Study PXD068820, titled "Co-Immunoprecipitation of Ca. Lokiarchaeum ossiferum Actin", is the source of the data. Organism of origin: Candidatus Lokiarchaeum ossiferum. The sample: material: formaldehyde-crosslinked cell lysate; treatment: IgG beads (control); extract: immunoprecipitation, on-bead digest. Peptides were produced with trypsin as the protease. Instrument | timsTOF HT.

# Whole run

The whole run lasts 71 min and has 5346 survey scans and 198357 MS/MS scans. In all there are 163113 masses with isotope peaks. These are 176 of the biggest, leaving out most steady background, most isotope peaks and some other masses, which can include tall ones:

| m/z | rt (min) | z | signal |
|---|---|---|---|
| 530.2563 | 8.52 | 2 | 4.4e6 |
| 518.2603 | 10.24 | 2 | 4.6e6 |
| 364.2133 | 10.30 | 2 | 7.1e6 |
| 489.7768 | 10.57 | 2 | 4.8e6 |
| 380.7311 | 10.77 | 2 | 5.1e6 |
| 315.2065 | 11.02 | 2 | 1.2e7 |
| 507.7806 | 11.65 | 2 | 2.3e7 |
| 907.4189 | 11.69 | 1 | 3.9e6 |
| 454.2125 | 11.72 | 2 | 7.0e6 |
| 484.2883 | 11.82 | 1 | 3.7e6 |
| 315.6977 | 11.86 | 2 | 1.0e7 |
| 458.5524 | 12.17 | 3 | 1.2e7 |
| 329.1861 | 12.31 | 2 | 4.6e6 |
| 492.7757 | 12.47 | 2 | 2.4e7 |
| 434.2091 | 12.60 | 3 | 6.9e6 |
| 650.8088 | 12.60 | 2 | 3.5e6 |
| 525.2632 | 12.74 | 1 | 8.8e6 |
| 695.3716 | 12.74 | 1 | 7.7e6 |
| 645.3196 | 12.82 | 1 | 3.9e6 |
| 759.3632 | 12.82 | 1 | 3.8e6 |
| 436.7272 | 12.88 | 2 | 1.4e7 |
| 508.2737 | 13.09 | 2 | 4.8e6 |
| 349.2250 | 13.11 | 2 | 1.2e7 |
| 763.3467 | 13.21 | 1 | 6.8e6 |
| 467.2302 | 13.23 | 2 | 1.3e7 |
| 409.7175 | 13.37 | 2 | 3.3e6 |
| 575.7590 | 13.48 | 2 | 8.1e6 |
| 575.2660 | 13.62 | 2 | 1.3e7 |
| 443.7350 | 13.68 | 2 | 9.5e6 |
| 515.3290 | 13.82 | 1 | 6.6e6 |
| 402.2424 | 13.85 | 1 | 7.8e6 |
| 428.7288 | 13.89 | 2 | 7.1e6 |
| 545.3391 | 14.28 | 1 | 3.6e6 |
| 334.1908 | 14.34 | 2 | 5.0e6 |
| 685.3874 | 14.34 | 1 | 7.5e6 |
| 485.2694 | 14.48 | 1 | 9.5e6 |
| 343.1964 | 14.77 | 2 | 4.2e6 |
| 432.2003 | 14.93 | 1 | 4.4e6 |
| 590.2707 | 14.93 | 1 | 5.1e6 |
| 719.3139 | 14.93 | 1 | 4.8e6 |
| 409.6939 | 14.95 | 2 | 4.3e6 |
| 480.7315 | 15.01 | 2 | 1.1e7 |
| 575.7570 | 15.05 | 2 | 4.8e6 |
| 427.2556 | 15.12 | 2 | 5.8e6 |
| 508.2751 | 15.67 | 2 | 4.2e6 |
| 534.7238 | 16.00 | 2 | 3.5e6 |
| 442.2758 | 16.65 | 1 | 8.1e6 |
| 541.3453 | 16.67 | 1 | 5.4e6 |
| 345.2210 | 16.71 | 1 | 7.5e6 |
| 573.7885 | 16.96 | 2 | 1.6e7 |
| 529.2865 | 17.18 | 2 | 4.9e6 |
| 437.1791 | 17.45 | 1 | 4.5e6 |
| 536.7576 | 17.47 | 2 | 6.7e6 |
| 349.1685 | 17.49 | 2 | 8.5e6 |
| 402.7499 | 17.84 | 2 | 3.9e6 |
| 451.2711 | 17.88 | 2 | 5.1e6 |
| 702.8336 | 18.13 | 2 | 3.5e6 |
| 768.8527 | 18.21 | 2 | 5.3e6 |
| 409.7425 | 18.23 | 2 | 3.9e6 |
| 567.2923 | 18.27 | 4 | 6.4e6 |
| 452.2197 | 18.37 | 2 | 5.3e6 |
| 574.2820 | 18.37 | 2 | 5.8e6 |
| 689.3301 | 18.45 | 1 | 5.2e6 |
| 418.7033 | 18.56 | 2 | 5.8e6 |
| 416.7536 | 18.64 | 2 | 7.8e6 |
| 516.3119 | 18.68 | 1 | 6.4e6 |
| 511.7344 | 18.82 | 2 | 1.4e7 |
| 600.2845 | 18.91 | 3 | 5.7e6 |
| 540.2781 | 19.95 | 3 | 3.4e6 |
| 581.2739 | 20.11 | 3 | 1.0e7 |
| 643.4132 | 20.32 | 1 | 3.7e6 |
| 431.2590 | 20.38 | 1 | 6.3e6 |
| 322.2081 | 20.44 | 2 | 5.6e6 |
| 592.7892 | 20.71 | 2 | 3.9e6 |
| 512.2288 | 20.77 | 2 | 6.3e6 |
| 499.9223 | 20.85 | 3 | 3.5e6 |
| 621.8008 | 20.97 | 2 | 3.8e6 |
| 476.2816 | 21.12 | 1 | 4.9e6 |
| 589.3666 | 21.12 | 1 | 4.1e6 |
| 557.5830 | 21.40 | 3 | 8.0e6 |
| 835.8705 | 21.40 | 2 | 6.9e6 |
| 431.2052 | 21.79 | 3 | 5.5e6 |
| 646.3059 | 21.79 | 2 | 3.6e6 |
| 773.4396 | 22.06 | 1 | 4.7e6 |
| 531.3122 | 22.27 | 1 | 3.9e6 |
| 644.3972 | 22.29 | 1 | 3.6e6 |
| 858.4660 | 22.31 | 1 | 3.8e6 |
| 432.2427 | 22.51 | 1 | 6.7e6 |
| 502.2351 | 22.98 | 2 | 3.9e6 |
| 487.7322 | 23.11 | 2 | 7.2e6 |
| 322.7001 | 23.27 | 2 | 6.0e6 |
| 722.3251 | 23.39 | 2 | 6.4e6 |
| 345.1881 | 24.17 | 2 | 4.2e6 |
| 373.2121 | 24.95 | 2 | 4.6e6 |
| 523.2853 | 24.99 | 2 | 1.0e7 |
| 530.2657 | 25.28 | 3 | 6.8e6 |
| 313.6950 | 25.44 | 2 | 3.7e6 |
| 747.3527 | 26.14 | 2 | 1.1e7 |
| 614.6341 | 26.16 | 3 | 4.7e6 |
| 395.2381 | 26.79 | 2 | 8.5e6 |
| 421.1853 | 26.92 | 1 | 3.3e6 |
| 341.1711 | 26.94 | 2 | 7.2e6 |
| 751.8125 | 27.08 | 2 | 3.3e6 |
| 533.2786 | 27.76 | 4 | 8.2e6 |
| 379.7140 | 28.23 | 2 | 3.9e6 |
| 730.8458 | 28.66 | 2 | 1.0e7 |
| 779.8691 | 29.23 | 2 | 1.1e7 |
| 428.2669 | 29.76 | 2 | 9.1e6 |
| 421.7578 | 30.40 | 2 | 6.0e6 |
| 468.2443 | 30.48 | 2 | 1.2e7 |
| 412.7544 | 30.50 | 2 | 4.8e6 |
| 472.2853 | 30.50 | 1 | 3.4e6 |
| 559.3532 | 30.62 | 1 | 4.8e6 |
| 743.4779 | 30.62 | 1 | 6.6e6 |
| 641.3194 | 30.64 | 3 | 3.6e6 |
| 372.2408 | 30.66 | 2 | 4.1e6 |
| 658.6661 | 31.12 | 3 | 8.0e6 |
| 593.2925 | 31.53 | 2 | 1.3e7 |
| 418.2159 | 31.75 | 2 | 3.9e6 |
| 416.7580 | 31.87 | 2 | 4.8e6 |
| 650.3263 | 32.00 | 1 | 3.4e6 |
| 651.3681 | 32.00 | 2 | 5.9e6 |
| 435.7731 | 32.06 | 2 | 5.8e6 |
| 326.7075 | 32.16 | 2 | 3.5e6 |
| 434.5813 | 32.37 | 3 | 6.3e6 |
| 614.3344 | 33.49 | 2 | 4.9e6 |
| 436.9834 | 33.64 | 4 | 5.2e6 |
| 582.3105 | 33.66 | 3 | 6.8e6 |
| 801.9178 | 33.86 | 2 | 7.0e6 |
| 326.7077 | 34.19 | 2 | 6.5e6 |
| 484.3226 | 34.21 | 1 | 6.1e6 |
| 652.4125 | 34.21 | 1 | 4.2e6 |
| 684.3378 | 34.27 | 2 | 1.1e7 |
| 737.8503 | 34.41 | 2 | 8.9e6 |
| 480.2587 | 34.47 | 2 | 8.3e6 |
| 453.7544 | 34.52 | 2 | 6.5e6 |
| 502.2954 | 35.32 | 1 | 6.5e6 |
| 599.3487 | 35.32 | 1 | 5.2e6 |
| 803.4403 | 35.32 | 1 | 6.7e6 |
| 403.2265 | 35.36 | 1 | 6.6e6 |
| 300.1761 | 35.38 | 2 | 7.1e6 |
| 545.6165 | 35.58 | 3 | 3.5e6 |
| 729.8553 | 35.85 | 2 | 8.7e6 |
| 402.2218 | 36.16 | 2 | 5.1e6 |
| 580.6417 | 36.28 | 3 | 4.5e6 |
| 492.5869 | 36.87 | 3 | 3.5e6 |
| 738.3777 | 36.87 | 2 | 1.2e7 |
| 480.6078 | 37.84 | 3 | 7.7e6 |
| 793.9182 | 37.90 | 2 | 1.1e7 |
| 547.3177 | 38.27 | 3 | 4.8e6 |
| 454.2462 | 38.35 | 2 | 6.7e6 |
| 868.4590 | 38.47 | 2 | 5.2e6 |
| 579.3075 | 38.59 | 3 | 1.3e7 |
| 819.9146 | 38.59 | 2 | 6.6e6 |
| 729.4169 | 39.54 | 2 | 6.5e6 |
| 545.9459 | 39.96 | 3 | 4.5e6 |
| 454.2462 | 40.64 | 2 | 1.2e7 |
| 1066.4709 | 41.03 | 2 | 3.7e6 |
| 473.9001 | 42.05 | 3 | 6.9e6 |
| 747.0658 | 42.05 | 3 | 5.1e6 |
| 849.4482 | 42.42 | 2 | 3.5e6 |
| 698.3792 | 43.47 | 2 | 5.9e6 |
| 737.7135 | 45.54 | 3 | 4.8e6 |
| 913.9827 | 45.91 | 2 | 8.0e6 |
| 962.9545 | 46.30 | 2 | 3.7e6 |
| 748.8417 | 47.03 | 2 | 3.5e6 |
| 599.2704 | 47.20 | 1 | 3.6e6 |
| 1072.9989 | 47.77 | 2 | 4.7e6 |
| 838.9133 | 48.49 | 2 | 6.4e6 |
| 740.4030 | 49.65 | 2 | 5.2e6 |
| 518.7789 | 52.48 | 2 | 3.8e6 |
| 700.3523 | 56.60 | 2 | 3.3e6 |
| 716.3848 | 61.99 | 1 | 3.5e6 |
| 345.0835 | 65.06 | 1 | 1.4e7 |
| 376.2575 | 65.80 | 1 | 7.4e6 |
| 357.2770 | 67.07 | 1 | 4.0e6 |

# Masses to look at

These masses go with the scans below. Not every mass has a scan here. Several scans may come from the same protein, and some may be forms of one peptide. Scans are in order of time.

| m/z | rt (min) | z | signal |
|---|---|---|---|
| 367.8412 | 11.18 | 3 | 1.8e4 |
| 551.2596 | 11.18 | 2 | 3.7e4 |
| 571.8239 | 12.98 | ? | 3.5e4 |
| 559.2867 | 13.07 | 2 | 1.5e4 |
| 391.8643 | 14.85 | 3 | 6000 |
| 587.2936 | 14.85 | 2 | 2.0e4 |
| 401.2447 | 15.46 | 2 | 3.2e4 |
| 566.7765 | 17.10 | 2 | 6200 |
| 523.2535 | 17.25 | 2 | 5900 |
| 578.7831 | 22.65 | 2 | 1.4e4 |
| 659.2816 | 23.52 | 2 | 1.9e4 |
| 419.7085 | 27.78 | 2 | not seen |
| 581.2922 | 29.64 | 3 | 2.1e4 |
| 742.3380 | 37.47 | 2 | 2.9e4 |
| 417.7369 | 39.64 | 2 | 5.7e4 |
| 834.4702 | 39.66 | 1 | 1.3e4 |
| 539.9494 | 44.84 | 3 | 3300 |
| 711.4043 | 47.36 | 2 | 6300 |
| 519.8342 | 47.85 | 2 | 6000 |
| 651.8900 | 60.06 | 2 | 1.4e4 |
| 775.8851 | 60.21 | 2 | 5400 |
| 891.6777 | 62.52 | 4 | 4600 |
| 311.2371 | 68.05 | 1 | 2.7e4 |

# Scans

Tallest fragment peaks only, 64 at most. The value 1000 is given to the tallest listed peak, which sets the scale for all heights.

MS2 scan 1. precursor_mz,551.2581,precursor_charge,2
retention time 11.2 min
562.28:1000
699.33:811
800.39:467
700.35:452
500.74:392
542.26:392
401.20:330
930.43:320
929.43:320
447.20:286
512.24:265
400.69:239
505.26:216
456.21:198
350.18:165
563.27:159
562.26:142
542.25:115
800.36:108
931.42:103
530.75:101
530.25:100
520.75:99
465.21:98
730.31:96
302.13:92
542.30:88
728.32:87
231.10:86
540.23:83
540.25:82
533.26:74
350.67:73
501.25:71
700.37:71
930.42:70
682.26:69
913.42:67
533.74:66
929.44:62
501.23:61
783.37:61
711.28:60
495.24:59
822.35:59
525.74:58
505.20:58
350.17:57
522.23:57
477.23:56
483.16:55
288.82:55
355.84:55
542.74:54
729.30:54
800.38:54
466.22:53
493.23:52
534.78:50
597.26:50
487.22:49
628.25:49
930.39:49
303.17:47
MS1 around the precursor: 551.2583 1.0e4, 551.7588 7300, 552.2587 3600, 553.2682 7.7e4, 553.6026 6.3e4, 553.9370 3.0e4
Peaks accounted for: 562.28 is y5 | 699.33 is y6 | 800.39 is y7 | 500.74 is y9^2+ | 542.26 is p-H2O^2+ | 929.43 is y8 | 512.24 is a5 | 400.69 is y7^2+ | 505.26 is y4 | 456.21 is y8-H2O^2+ | 465.21 is y8^2+ | 728.32 is b7 | 540.23 is b5 | 783.37 is y7-NH3 | 350.17 is y6^2+ | 522.23 is b5-H2O | 542.74 is p-NH3^2+ | 597.26 is b6 | 303.17 is y2
Proposed peptides:
  TAETHGMAQR [0.99]

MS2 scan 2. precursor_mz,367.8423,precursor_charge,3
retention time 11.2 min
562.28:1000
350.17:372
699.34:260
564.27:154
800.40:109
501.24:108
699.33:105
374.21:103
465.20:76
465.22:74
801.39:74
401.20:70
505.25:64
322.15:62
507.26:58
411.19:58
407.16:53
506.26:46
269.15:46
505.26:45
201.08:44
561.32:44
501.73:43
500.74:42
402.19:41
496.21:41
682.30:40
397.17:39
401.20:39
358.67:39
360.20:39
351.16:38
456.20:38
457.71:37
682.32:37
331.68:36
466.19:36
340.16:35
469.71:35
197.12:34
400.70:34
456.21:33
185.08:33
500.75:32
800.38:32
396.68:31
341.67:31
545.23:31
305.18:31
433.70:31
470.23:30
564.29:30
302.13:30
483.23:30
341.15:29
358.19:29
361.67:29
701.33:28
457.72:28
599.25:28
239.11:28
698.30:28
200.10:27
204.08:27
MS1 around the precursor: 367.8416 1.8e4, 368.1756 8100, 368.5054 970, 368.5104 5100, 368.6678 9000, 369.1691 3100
Same neutral mass as scan 1, in a different charge state and at about the same time. Shared peaks include that scan's y4, y5, y6, y6^2+, y7, y7^2+, y8^2+ and y9^2+.
Peaks accounted for: 562.28 is y5 | 350.17 is y6^2+ | 699.34 is y6 | 374.21 is y3 | 465.22 is y8^2+ | 505.26 is y4 | 500.74 is y9^2+ | 682.32 is y6-NH3 | 400.70 is y7^2+ | 456.21 is y8-H2O^2+ | 800.38 is y7 | 302.13 is b3
Proposed peptides:
  TAETHGMAQR [0.99]

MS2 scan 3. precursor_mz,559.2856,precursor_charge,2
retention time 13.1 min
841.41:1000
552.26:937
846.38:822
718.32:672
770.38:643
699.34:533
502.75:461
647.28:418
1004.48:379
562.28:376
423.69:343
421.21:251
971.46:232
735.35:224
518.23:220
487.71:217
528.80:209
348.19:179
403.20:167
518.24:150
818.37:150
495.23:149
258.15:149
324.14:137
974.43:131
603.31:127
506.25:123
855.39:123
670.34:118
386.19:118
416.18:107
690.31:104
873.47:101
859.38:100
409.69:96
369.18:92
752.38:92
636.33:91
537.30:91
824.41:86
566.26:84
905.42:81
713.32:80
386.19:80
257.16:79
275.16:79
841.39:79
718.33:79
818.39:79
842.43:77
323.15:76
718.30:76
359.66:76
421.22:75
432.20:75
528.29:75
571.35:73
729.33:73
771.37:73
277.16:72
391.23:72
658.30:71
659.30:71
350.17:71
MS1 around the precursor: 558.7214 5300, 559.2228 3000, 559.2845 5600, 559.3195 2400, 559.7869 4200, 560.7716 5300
Peaks accounted for: 841.41 is y8 | 770.38 is y7 | 699.34 is y6 | 502.75 is y9^2+ | 1004.48 is y9 | 562.28 is y5 | 421.21 is y8^2+ | 971.46 is b9 | 348.19 is b3 | 258.15 is y2-H2O | 670.34 is b6 | 416.18 is int(NTAE) | 752.38 is y7-H2O | 824.41 is b8-H2O | 386.19 is b7^2+ | 323.15 is int(AHN) | 771.37 is b7 | 277.16 is b2 | 350.17 is y6^2+
Proposed peptides:
  LYAAHNTAEK [0.99]

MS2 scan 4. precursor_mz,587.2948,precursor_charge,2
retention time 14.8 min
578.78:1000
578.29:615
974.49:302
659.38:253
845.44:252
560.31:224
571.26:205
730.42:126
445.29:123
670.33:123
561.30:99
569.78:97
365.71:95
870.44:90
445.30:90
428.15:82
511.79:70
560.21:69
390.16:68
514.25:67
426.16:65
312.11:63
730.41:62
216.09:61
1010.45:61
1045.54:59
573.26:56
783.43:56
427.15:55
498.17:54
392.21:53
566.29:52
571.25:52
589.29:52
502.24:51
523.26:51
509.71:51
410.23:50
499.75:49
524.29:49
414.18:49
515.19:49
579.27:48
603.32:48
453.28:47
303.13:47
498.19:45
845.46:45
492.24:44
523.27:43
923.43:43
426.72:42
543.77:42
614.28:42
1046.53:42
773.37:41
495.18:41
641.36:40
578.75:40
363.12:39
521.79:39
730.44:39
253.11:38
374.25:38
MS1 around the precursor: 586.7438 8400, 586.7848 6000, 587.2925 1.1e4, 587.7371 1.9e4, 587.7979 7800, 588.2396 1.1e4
Peaks accounted for: 578.78 is p-NH3^2+ | 578.29 is p-H2O^2+ | 974.49 is y9 | 659.38 is y6 | 845.44 is y8 | 560.31 is y5 | 730.42 is y7 | 445.29 is y4 | 365.71 is y7^2+ | 514.25 is b10^2+ | 426.16 is b4-H2O | 1010.45 is b10-NH3 | 1045.54 is y10 | 427.15 is b4-NH3 | 498.19 is b5-NH3 | 523.27 is y10^2+ | 614.28 is b6 | 641.36 is y6-H2O | 374.25 is y3
Proposed peptides:
  QAEDAVDAARK [0.99]

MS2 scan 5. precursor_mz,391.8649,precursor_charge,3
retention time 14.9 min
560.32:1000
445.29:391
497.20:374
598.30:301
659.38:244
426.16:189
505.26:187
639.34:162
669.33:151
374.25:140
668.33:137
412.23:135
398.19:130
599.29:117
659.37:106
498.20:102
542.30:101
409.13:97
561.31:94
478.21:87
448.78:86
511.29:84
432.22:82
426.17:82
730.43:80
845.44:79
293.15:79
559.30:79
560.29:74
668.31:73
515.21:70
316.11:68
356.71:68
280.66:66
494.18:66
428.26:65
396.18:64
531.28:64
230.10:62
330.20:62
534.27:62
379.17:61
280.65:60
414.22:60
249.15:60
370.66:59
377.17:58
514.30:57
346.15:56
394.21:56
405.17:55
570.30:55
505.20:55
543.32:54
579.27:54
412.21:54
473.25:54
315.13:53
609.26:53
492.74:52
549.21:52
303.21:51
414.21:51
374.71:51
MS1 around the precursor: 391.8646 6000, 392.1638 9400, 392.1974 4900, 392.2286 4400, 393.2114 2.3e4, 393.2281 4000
The same neutral mass as scan 4, at another charge and at about the same time. Shared peaks include scan 4's y3, y4, y5, y6, y7 and y8.
Peaks accounted for: 560.32 is y5 | 445.29 is y4 | 497.20 is b5-H2O | 659.38 is y6 | 374.25 is y3 | 542.30 is y5-H2O | 426.17 is b4-H2O | 730.43 is y7 | 845.44 is y8 | 515.21 is b5 | 356.71 is y7-H2O^2+ | 280.66 is y5^2+ | 428.26 is y4-NH3 | 330.20 is y6^2+ | 414.22 is y8-H2O^2+ | 303.21 is y2 | 414.21 is int(DAAR)
Proposed peptides:
  QAEDAVDAARK [0.99]

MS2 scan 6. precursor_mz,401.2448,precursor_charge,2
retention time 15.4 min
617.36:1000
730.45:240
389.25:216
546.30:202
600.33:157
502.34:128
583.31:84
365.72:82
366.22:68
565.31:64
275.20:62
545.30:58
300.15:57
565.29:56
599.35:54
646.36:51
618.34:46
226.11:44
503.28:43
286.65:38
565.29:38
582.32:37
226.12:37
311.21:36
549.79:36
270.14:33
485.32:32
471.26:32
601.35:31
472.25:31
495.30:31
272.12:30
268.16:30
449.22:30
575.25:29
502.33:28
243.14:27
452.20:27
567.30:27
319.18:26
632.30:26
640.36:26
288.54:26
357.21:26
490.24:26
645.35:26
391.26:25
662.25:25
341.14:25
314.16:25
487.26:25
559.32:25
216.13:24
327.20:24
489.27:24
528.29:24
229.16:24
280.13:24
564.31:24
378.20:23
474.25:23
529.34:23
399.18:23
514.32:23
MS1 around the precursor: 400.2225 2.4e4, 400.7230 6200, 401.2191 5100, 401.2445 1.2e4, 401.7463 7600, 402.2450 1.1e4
Peaks accounted for: 617.36 is y5 | 730.45 is y6 | 389.25 is y3 | 600.33 is y5-NH3 | 502.34 is y4 | 365.72 is y6^2+ | 275.20 is y2 | 300.15 is b3 | 599.35 is y5-H2O | 485.32 is y4-NH3 | 357.21 is y6-NH3^2+
Proposed peptides:
  ALDINKK [0.95]

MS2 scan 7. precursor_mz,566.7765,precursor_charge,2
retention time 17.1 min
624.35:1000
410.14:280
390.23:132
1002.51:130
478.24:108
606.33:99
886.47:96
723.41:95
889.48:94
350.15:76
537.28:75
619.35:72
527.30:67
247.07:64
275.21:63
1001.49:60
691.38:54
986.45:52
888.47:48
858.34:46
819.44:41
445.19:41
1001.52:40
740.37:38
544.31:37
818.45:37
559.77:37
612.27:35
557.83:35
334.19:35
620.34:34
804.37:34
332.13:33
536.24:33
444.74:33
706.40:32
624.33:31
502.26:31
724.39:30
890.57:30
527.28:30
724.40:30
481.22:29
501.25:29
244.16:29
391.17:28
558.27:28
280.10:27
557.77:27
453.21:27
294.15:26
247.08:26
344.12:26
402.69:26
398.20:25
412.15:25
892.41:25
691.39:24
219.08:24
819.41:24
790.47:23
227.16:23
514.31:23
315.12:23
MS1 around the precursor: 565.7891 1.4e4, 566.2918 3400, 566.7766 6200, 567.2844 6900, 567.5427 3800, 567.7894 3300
Peaks accounted for: 624.35 is y5 | 410.14 is b3 | 390.23 is y3 | 478.24 is int(PHDK) | 606.33 is y5-H2O | 886.47 is y7 | 723.41 is y6 | 350.15 is int(PHD) | 527.30 is y4 | 247.07 is b2 | 275.21 is y2 | 986.45 is b8 | 858.34 is b7 | 1001.52 is y8 | 706.40 is y6-NH3 | 501.25 is y8^2+ | 558.27 is p-NH3^2+ | 557.77 is p-H2O^2+ | 219.08 is a2
Proposed peptides:
  MDYVPHDKK [0.99]

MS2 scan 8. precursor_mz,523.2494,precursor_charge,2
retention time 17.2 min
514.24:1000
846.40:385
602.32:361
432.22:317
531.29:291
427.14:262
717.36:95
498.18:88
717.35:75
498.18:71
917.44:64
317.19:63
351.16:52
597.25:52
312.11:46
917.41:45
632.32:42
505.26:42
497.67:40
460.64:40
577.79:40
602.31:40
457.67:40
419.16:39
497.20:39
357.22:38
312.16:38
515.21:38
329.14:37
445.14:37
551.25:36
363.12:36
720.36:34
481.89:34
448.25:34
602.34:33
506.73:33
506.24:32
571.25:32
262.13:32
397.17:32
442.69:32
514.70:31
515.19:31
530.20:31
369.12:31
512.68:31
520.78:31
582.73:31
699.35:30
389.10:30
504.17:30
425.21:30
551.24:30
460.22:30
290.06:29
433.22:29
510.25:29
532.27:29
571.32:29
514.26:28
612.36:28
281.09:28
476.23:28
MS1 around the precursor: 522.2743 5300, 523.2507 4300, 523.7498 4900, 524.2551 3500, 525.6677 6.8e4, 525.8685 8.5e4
Compared with scan 5, this peptide measures about 128.09 Da lighter. Shared peaks include that scan's b5. Shifted by that mass: that scan's y5 to 432.22 (y4 here), y6 to 531.29 (y5 here), y7 to 602.32 (y6 here), y8 to 717.35 (y7 here).
Peaks accounted for: 514.24 is p-H2O^2+ | 846.40 is y8 | 602.32 is y6 | 432.22 is y4 | 531.29 is y5 | 427.14 is b4-NH3 | 717.35 is y7 | 498.18 is b5-NH3 | 917.44 is y9 | 317.19 is y3 | 597.25 is b6-NH3 | 312.11 is b3-NH3 | 497.20 is b5-H2O | 515.21 is b5 | 329.14 is b3 | 699.35 is y7-H2O | 514.26 is y5-NH3
Proposed peptides:
  QAEDAVDAAR [0.99]

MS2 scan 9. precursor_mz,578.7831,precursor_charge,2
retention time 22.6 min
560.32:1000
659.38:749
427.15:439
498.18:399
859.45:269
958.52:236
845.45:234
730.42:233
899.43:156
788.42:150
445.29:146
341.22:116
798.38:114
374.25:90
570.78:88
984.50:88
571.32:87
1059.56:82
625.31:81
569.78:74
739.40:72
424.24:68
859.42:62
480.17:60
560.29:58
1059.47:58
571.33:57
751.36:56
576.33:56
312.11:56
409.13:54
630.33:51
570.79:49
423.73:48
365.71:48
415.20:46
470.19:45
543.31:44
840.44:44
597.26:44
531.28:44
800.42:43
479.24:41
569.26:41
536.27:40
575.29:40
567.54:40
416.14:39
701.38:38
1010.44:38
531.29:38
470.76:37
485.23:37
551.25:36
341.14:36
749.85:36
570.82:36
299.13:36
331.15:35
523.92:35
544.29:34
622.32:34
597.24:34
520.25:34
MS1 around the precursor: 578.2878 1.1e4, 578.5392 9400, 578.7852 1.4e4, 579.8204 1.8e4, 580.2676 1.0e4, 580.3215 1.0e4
Compared with scan 5, this peptide measures about 17.02 Da lighter. The peaks in common include that scan's y3, y4, y5, y6, y7 and y8. Moved by the same mass: scan 5's b5 to 498.18.
Peaks accounted for: 560.32 is y5 | 659.38 is y6 | 427.15 is b4 | 498.18 is b5 | 845.45 is y8 | 730.42 is y7 | 445.29 is y4 | 374.25 is y3 | 569.78 is p-H2O^2+ | 480.17 is b5-H2O | 409.13 is b4-H2O | 365.71 is y7^2+ | 470.19 is a5 | 569.26 is a6 | 1010.44 is b10 | 597.24 is b6
Proposed peptides:
  (pyro)-QAEDAVDAARK [0.99]

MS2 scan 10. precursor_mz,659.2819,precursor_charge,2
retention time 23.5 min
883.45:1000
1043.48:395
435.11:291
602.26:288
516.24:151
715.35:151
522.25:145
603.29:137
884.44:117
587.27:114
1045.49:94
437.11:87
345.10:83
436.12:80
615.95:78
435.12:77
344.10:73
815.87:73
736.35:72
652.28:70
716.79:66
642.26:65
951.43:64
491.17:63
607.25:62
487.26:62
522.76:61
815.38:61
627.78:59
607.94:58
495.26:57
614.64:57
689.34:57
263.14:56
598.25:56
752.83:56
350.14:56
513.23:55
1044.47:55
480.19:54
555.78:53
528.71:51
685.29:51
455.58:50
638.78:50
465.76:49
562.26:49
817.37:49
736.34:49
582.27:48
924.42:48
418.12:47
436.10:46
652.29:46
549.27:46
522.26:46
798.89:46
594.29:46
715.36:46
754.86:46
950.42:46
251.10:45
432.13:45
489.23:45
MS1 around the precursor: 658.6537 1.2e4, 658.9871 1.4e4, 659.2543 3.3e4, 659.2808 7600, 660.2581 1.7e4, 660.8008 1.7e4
Peaks accounted for: 883.45 is y9 | 1043.48 is y10 | 435.11 is b3 | 602.26 is y11^2+ | 522.25 is y10^2+ | 487.26 is y5 | 418.12 is int(C(cam)C(cam)P) | 715.36 is y7
Proposed peptides:
  NC(cam)C(cam)PAIDAGPDK [0.90]

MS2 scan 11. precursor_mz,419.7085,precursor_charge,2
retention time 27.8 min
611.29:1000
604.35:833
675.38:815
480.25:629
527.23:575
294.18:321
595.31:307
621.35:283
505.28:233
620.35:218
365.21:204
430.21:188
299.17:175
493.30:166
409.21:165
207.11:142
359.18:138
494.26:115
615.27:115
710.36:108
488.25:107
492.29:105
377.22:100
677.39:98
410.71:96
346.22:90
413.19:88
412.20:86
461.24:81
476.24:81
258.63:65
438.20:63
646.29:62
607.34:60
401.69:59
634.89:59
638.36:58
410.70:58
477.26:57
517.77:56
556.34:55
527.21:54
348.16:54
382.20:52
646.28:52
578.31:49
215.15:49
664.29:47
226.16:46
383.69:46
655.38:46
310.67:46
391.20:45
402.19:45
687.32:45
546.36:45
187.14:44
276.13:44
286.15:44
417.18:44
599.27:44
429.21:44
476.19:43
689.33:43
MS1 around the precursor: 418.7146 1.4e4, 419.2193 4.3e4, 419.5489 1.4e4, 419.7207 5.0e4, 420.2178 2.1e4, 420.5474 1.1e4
Peaks accounted for: 611.29 is y5 | 480.25 is y4 | 527.23 is b5-H2O | 294.18 is y2 | 430.21 is b4 | 409.21 is y3 | 359.18 is b3 | 710.36 is y6 | 410.71 is p-H2O^2+ | 413.19 is b4-NH3 | 391.20 is y3-H2O | 417.18 is int(VMAD)
Proposed peptides:
  QVMADFK [0.95]

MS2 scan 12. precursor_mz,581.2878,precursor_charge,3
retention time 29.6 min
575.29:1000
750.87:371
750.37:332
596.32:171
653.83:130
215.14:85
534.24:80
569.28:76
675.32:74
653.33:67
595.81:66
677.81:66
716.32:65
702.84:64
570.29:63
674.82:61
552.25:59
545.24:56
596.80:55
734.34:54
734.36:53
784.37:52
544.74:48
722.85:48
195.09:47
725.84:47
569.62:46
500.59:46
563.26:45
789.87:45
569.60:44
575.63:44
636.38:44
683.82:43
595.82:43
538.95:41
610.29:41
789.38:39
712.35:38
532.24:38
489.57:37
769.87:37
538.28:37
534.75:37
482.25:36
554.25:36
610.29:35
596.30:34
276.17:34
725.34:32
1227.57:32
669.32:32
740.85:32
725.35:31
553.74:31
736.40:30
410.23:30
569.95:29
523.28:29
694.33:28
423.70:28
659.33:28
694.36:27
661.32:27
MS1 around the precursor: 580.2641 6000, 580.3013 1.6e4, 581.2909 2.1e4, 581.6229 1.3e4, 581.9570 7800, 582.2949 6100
Peaks accounted for: 575.29 is p-H2O^3+ | 750.87 is y13^2+ iso1 | 750.37 is y13^2+ | 215.14 is a2 | 675.32 is b12-NH3^2+ | 653.33 is y11^2+ | 595.81 is y10^2+ | 674.82 is b12-H2O^2+ | 552.25 is b5 | 545.24 is b10-NH3^2+ | 734.34 is b13^2+ | 734.36 is y6-NH3 | 544.74 is b10-H2O^2+ | 195.09 is int(GH) | 725.84 is b13-NH3^2+ | 789.87 is b14-NH3^2+ | 636.38 is y5 | 683.82 is b12^2+ | 789.38 is b14-H2O^2+ | 538.28 is y14^3+ | 610.29 is b11^2+ | 725.35 is b13-H2O^2+ | 553.74 is b10^2+ | 523.28 is y4
Proposed peptides:
  EIGHDGPREDLFTQK [0.99]

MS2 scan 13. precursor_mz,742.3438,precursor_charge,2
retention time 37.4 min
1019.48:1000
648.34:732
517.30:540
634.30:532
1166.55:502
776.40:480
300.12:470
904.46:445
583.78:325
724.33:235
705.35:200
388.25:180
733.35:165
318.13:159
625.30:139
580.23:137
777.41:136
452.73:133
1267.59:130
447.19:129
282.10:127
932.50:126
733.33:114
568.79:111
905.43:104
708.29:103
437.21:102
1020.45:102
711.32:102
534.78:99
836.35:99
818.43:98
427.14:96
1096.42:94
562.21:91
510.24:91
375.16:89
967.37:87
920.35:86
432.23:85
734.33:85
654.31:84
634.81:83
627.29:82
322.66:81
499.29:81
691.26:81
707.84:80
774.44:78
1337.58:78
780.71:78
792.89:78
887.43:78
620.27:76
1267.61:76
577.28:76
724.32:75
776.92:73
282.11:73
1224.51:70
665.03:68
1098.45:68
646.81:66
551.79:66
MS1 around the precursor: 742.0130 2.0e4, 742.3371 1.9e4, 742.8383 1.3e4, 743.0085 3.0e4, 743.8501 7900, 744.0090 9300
Peaks accounted for: 1019.48 is y8 | 648.34 is y5 | 517.30 is y4 | 634.30 is y10^2+ | 1166.55 is y9 | 776.40 is y6 | 300.12 is b3-H2O | 904.46 is y7 | 583.78 is y9^2+ | 388.25 is y3 | 318.13 is b3 | 625.30 is y10-H2O^2+ | 580.23 is b5 | 452.73 is y7^2+ | 1267.59 is y10 | 447.19 is b4-H2O | 733.33 is p-H2O^2+ | 708.29 is b6 | 836.35 is b7 | 1096.42 is b9 | 562.21 is b5-H2O | 510.24 is y8^2+ | 967.37 is b8 | 499.29 is y4-H2O | 691.26 is b6-NH3 | 1337.58 is b11 | 887.43 is y7-NH3
Proposed peptides:
  DTTFDQQMEQIK [0.99]

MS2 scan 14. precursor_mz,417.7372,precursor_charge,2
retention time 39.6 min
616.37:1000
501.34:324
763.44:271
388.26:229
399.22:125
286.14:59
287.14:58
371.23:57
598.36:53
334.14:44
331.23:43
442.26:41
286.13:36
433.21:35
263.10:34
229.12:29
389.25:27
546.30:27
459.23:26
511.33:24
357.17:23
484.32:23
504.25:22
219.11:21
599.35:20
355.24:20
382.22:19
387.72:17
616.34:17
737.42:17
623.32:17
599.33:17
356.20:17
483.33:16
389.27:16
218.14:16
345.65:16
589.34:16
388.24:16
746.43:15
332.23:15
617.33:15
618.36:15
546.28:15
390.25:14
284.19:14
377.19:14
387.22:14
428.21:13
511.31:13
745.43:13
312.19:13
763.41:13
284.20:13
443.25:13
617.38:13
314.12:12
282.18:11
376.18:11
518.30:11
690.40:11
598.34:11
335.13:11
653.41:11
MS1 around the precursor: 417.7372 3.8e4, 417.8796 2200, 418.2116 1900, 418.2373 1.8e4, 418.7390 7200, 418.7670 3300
Peaks accounted for: 616.37 is y6 | 501.34 is y5 | 763.44 is y7 | 388.26 is y4 | 399.22 is int(DLGI) | 286.14 is int(DLG) | 371.23 is y4-NH3 | 598.36 is y6-H2O | 334.14 is b3 | 331.23 is y3 | 433.21 is int(FDLG) | 263.10 is int(FD) | 229.12 is int(DL) | 355.24 is int(LGIA) | 382.22 is y7^2+ | 599.33 is y6-NH3 | 589.34 is a6 | 617.33 is b6 | 745.43 is y7-H2O | 284.20 is int(LGI) | 376.18 is int(FDL)
Proposed peptides:
  AFDLGIAK [0.99]

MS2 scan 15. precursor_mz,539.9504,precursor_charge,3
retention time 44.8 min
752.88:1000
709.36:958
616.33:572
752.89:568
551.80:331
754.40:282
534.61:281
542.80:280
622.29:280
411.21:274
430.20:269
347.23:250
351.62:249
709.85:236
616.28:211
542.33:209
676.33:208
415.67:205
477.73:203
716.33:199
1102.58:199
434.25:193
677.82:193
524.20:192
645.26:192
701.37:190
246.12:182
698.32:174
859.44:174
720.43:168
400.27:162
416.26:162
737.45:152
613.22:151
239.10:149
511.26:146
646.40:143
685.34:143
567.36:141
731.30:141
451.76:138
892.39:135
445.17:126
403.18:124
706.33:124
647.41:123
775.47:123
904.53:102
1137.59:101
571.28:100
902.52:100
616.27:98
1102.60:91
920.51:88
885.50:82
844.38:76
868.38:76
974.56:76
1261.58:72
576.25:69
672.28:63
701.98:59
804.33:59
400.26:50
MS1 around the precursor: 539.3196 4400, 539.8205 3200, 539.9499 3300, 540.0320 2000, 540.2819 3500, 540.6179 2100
Peaks accounted for: 752.88 is y12^2+ | 709.36 is y11^2+ | 616.33 is y10^2+ | 551.80 is y9^2+ | 542.80 is y9-H2O^2+ | 716.33 is b6 | 698.32 is b6-H2O | 400.27 is y3 | 646.40 is y5 | 451.76 is y7^2+ | 445.17 is int(WEE) | 902.52 is y7 | 1102.60 is y9 | 885.50 is y7-NH3 | 844.38 is b7
Proposed peptides:
  ISWEEAQQFVRPK [0.99]

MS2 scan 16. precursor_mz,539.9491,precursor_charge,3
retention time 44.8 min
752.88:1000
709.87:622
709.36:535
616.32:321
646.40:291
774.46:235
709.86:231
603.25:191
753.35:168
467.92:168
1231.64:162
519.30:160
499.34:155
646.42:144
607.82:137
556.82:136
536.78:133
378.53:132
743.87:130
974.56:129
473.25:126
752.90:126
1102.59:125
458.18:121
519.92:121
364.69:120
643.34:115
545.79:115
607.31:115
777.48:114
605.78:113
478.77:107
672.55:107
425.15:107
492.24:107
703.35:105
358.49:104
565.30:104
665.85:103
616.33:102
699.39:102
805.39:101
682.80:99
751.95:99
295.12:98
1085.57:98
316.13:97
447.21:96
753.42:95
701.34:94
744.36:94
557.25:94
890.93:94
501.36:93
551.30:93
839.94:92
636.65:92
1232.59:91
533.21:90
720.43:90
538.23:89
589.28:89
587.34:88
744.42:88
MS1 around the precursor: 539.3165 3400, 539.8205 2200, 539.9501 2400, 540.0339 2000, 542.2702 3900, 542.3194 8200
The same precursor as scan 15 and at about the same time. Shared peaks include scan 15's y5, y9, y10^2+, y11^2+ and y12^2+.
Peaks accounted for: 752.88 is y12^2+ | 709.87 is y11^2+ iso1 | 709.36 is y11^2+ | 616.32 is y10^2+ | 646.40 is y5 | 774.46 is y6 | 1231.64 is y10 | 499.34 is y4 | 743.87 is y12-H2O^2+ | 1102.59 is y9 | 607.31 is y10-H2O^2+ | 478.77 is y8-NH3^2+ | 1085.57 is y9-NH3 | 744.36 is y12-NH3^2+
Proposed peptides:
  ISWEEAQQFVRPK [0.99]

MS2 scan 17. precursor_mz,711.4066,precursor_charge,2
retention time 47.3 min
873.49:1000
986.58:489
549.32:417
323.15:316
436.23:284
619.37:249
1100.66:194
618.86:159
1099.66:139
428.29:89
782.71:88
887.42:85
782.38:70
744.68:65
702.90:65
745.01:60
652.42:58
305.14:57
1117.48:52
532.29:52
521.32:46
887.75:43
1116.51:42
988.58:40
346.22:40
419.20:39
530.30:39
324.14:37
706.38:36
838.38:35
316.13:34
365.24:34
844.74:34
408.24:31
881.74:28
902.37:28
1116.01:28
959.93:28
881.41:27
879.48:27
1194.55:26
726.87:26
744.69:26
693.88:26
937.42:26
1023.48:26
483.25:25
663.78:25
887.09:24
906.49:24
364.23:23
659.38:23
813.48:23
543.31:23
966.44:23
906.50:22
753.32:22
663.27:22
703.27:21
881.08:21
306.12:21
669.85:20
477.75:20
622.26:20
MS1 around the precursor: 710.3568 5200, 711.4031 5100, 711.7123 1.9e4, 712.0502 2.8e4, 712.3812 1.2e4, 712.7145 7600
Peaks accounted for: 873.49 is y9 | 986.58 is y10 | 549.32 is b5 | 323.15 is b3 | 436.23 is b4 | 618.86 is y12^2+ | 1099.66 is y11 | 702.90 is p-NH3^2+ | 305.14 is b3-H2O | 532.29 is b5-NH3 | 419.20 is b4-NH3 | 530.30 is y6 | 364.23 is int(HII) | 306.12 is b3-NH3
Proposed peptides:
  NAHIIPFVAGIGGR [0.90]

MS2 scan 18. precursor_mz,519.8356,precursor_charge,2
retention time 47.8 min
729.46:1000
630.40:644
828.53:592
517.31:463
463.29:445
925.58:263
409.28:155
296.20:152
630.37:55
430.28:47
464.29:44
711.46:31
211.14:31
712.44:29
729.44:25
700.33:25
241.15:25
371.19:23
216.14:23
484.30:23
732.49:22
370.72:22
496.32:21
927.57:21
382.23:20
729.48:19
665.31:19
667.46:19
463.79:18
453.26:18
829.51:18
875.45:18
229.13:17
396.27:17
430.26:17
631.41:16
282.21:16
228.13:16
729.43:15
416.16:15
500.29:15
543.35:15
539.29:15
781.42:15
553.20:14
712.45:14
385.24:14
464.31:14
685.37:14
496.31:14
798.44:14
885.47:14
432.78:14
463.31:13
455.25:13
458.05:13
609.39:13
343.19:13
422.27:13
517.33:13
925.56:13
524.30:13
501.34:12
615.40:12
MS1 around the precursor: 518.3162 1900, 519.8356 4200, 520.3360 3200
Peaks accounted for: 729.46 is y7 | 630.40 is y6 | 828.53 is y8 | 517.31 is y5 | 463.29 is y9^2+ | 925.58 is y9 | 409.28 is b4 | 296.20 is int(PVV) | 430.28 is y4 | 711.46 is y7-H2O | 211.14 is b2 | 712.44 is y7-NH3 | 496.32 is int(PVVLS) | 229.13 is y2-NH3 | 282.21 is a3 | 385.24 is int(LSIA) | 343.19 is int(SIAA)
Proposed peptides:
  IPVVLSIAAR [0.99]

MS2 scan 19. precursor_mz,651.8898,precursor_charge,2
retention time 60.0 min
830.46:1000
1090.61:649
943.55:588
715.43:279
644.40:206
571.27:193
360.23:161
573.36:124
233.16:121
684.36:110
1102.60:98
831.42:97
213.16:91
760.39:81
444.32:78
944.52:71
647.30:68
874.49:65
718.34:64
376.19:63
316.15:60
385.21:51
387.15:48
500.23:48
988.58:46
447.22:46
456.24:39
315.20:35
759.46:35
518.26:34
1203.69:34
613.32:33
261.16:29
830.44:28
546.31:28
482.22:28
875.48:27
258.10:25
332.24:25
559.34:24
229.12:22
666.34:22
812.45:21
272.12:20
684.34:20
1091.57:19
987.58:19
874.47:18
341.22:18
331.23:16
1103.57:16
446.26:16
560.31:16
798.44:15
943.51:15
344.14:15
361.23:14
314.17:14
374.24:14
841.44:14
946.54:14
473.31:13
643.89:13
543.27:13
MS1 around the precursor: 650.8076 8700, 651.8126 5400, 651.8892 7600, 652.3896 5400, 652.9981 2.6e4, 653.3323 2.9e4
Peaks accounted for: 830.46 is y8 | 1090.61 is y10 | 943.55 is y9 | 715.43 is y7 | 644.40 is y6 | 360.23 is b3 | 573.36 is y5 | 213.16 is b2 | 444.32 is y4 | 376.19 is int(FID) | 385.21 is int(AAEL) | 387.15 is int(DAAE) | 447.22 is int(FIDA) | 1203.69 is y11 | 261.16 is int(LF) | 332.24 is a3 | 812.45 is y8-H2O | 272.12 is int(AAE) | 331.23 is y3 | 314.17 is int(AEL) | 841.44 is b8-H2O | 473.31 is b4
Proposed peptides:
  VLFIDAAELAIK [0.99]
Probably co-isolated: SLDLDSIIAEVK/2 at m/z 651.86, with 316.15 is b3 | 446.26 is y4 | 559.34 is y5 | 759.46 is y7 | 1102.60 is y10

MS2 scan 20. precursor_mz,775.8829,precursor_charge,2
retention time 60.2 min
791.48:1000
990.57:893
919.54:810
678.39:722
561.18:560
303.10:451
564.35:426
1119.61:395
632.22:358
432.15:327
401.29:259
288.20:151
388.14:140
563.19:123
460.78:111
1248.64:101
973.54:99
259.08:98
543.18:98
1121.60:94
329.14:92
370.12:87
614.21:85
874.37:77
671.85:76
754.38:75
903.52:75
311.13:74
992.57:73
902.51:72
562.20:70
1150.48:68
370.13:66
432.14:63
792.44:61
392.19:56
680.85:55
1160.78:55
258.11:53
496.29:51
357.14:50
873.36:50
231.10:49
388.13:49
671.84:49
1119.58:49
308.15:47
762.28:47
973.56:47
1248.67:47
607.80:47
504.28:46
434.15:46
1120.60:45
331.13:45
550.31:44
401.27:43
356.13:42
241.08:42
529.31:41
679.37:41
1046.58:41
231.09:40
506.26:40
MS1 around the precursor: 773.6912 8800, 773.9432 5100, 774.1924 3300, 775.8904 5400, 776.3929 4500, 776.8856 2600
Peaks accounted for: 791.48 is y6 | 990.57 is y8 | 919.54 is y7 | 678.39 is y5 | 561.18 is b4 | 303.10 is b2 | 564.35 is y4 | 1119.61 is y9 | 632.22 is b5 | 432.15 is b3 | 401.29 is y3 | 288.20 is y2 | 388.14 is int(EEE) | 973.54 is y8-NH3 | 543.18 is b4-H2O | 370.12 is int(EEE-H2O) | 614.21 is b5-H2O | 903.52 is y7-NH3 iso1 | 902.51 is y7-NH3 | 1150.48 is b9 | 680.85 is y11-NH3^2+ | 873.36 is b7 | 1248.67 is y10 | 504.28 is int(LNYL)
Proposed peptides:
  (ac)-MEEEAQLNYLLR [0.99]

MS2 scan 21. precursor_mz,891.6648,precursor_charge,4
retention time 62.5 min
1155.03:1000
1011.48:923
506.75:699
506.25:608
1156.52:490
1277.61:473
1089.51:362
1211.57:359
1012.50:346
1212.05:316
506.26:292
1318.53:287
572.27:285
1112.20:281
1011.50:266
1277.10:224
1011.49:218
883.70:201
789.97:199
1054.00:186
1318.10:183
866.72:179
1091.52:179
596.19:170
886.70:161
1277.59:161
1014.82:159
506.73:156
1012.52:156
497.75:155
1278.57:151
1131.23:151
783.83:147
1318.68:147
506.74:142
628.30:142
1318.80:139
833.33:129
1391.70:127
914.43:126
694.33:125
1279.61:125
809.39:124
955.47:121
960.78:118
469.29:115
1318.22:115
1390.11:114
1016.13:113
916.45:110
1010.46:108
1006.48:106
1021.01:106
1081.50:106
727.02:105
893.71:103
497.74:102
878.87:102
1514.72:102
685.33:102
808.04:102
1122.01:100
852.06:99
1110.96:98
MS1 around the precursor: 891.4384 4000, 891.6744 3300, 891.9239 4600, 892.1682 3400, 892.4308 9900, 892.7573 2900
Peaks accounted for: 1155.03 is b20^2+ | 506.25 is y8^2+ | 1277.61 is b22^2+ iso1 | 1089.51 is b19^2+ | 1211.57 is b21^2+ | 1277.10 is b22^2+ | 1011.49 is y8 | 1054.00 is b18^2+ | 1014.82 is b26^3+ | 628.30 is y10^2+ | 914.43 is y7 | 916.45 is b15^2+ | 1081.50 is b28^3+ | 497.74 is y8-NH3^2+ | 1514.72 is y13 | 685.33 is y5 | 808.04 is b21^3+
Proposed peptides:
  TEEWPHIWVDGDRPIMSGAMIMPQTYAEFR [0.90]

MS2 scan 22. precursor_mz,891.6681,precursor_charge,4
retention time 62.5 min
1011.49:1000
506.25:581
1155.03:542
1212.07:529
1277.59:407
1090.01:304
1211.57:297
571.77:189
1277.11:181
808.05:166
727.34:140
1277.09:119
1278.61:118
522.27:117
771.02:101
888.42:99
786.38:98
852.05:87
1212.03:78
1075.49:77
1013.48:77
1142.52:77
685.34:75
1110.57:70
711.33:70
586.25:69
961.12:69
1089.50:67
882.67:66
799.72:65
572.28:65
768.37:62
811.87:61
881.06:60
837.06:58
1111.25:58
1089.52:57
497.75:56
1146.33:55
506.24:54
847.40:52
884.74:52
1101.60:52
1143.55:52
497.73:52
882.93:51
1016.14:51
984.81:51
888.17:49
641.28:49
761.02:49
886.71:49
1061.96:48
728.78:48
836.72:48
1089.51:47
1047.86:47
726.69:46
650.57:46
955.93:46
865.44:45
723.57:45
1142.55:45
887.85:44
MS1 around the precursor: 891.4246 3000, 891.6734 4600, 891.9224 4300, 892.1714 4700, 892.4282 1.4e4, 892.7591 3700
The same precursor as scan 21 and at about the same time. The peaks in common include scan 21's b19^2+, b20^2+, b21^2+, b21^3+, b22^2+, y5, y8 and y8^2+.
Peaks accounted for: 1011.49 is y8 | 506.25 is y8^2+ | 1155.03 is b20^2+ | 1212.07 is b21^2+ iso1 | 1211.57 is b21^2+ | 571.77 is y9^2+ | 808.05 is b21^3+ | 1277.09 is b22^2+ | 522.27 is y4 | 786.38 is y6 | 1142.52 is y9 | 685.34 is y5 | 768.37 is y6-H2O | 497.73 is y8-NH3^2+ | 1089.51 is b19^2+ | 726.69 is b19^3+
Proposed peptides:
  TEEWPHIWVDGDRPIMSGAMIMPQTYAEFR [0.60]

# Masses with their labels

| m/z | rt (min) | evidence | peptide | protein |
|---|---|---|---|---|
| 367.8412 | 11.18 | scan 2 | TAETHGMAQR | Indolepyruvate oxidoreductase subunit IorB (A0ABY6HZF7) |
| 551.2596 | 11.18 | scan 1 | TAETHGMAQR | Indolepyruvate oxidoreductase subunit IorB (A0ABY6HZF7) |
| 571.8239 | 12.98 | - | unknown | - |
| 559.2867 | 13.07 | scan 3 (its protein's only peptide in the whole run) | LYAAHNTAEK | Uncharacterized protein (A0ABY6HQE2) (rests on one peptide) |
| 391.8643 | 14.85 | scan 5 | QAEDAVDAARK | Ketoisovalerate oxidoreductase subunit VorA (A0ABY6HRK0) |
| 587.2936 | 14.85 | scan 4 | QAEDAVDAARK | Ketoisovalerate oxidoreductase subunit VorA (A0ABY6HRK0) |
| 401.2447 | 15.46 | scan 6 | ALDINKK | Indolepyruvate oxidoreductase subunit IorB (A0ABY6HZF7) |
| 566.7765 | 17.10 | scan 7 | MDYVPHDKK | Glycine dehydrogenase (Decarboxylating) subunit 1 (A0ABY6HUW3) |
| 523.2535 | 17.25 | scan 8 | QAEDAVDAAR | Ketoisovalerate oxidoreductase subunit VorA (A0ABY6HRK0) |
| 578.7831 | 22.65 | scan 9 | (pyro)-QAEDAVDAARK | Ketoisovalerate oxidoreductase subunit VorA (A0ABY6HRK0) |
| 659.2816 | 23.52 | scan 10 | NC(cam)C(cam)PAIDAGPDK | Methionine aminopeptidase 1, mitochondrial (A0ABY6HXT1) |
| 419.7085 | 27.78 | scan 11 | QVMADFK | Ketoisovalerate oxidoreductase subunit VorA (A0ABY6HRK0) |
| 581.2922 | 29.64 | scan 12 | EIGHDGPREDLFTQK | Methionine aminopeptidase 1, mitochondrial (A0ABY6HXT1) |
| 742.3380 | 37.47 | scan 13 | DTTFDQQMEQIK | Ketoisovalerate oxidoreductase subunit VorA (A0ABY6HRK0) |
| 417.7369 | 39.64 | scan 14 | AFDLGIAK | Indolepyruvate oxidoreductase subunit IorB (A0ABY6HZF7) |
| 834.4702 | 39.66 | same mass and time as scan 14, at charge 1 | AFDLGIAK | Indolepyruvate oxidoreductase subunit IorB (A0ABY6HZF7) |
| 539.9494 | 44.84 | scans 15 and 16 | ISWEEAQQFVRPK | Ketoisovalerate oxidoreductase subunit VorA (A0ABY6HRK0) |
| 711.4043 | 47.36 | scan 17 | NAHIIPFVAGIGGR | Ketoisovalerate oxidoreductase subunit VorA (A0ABY6HRK0) |
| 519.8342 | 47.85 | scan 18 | IPVVLSIAAR | Ketoisovalerate oxidoreductase subunit VorA (A0ABY6HRK0) |
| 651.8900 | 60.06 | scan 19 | VLFIDAAELAIK | Indolepyruvate oxidoreductase subunit IorB (A0ABY6HZF7) |
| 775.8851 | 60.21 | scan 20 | (ac)-MEEEAQLNYLLR | Roadblock/LAMTOR2 domain-containing protein (A0ABY6HNX0) |
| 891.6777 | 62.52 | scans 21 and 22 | TEEWPHIWVDGDRPIMSGAMIMPQTYAEFR | Ketoisovalerate oxidoreductase subunit VorA (A0ABY6HRK0) |
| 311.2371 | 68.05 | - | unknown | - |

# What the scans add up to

- Scans 1, 2, 6, 14 and 19: 4 peptides of Indolepyruvate oxidoreductase subunit IorB (NEF87_005011, A0ABY6HZF7). These scans cover residues 38-47, 132-143 and 183-197 of its 205 residues.
- Scans 4, 5, 8, 9, 11, 13, 15, 16, 17, 18 and 21: 8 peptides of Ketoisovalerate oxidoreductase subunit VorA (NEF87_002421, A0ABY6HRK0). These scans cover residues 106-115, 189-231, 247-253, 286-296 and 360-385 of its 430 residues. Scan 22 may belong here too.
- Scans 10 and 12: 2 peptides of Methionine aminopeptidase 1, mitochondrial (NEF87_004617, A0ABY6HXT1). These scans cover residues 247-273 of its 431 residues.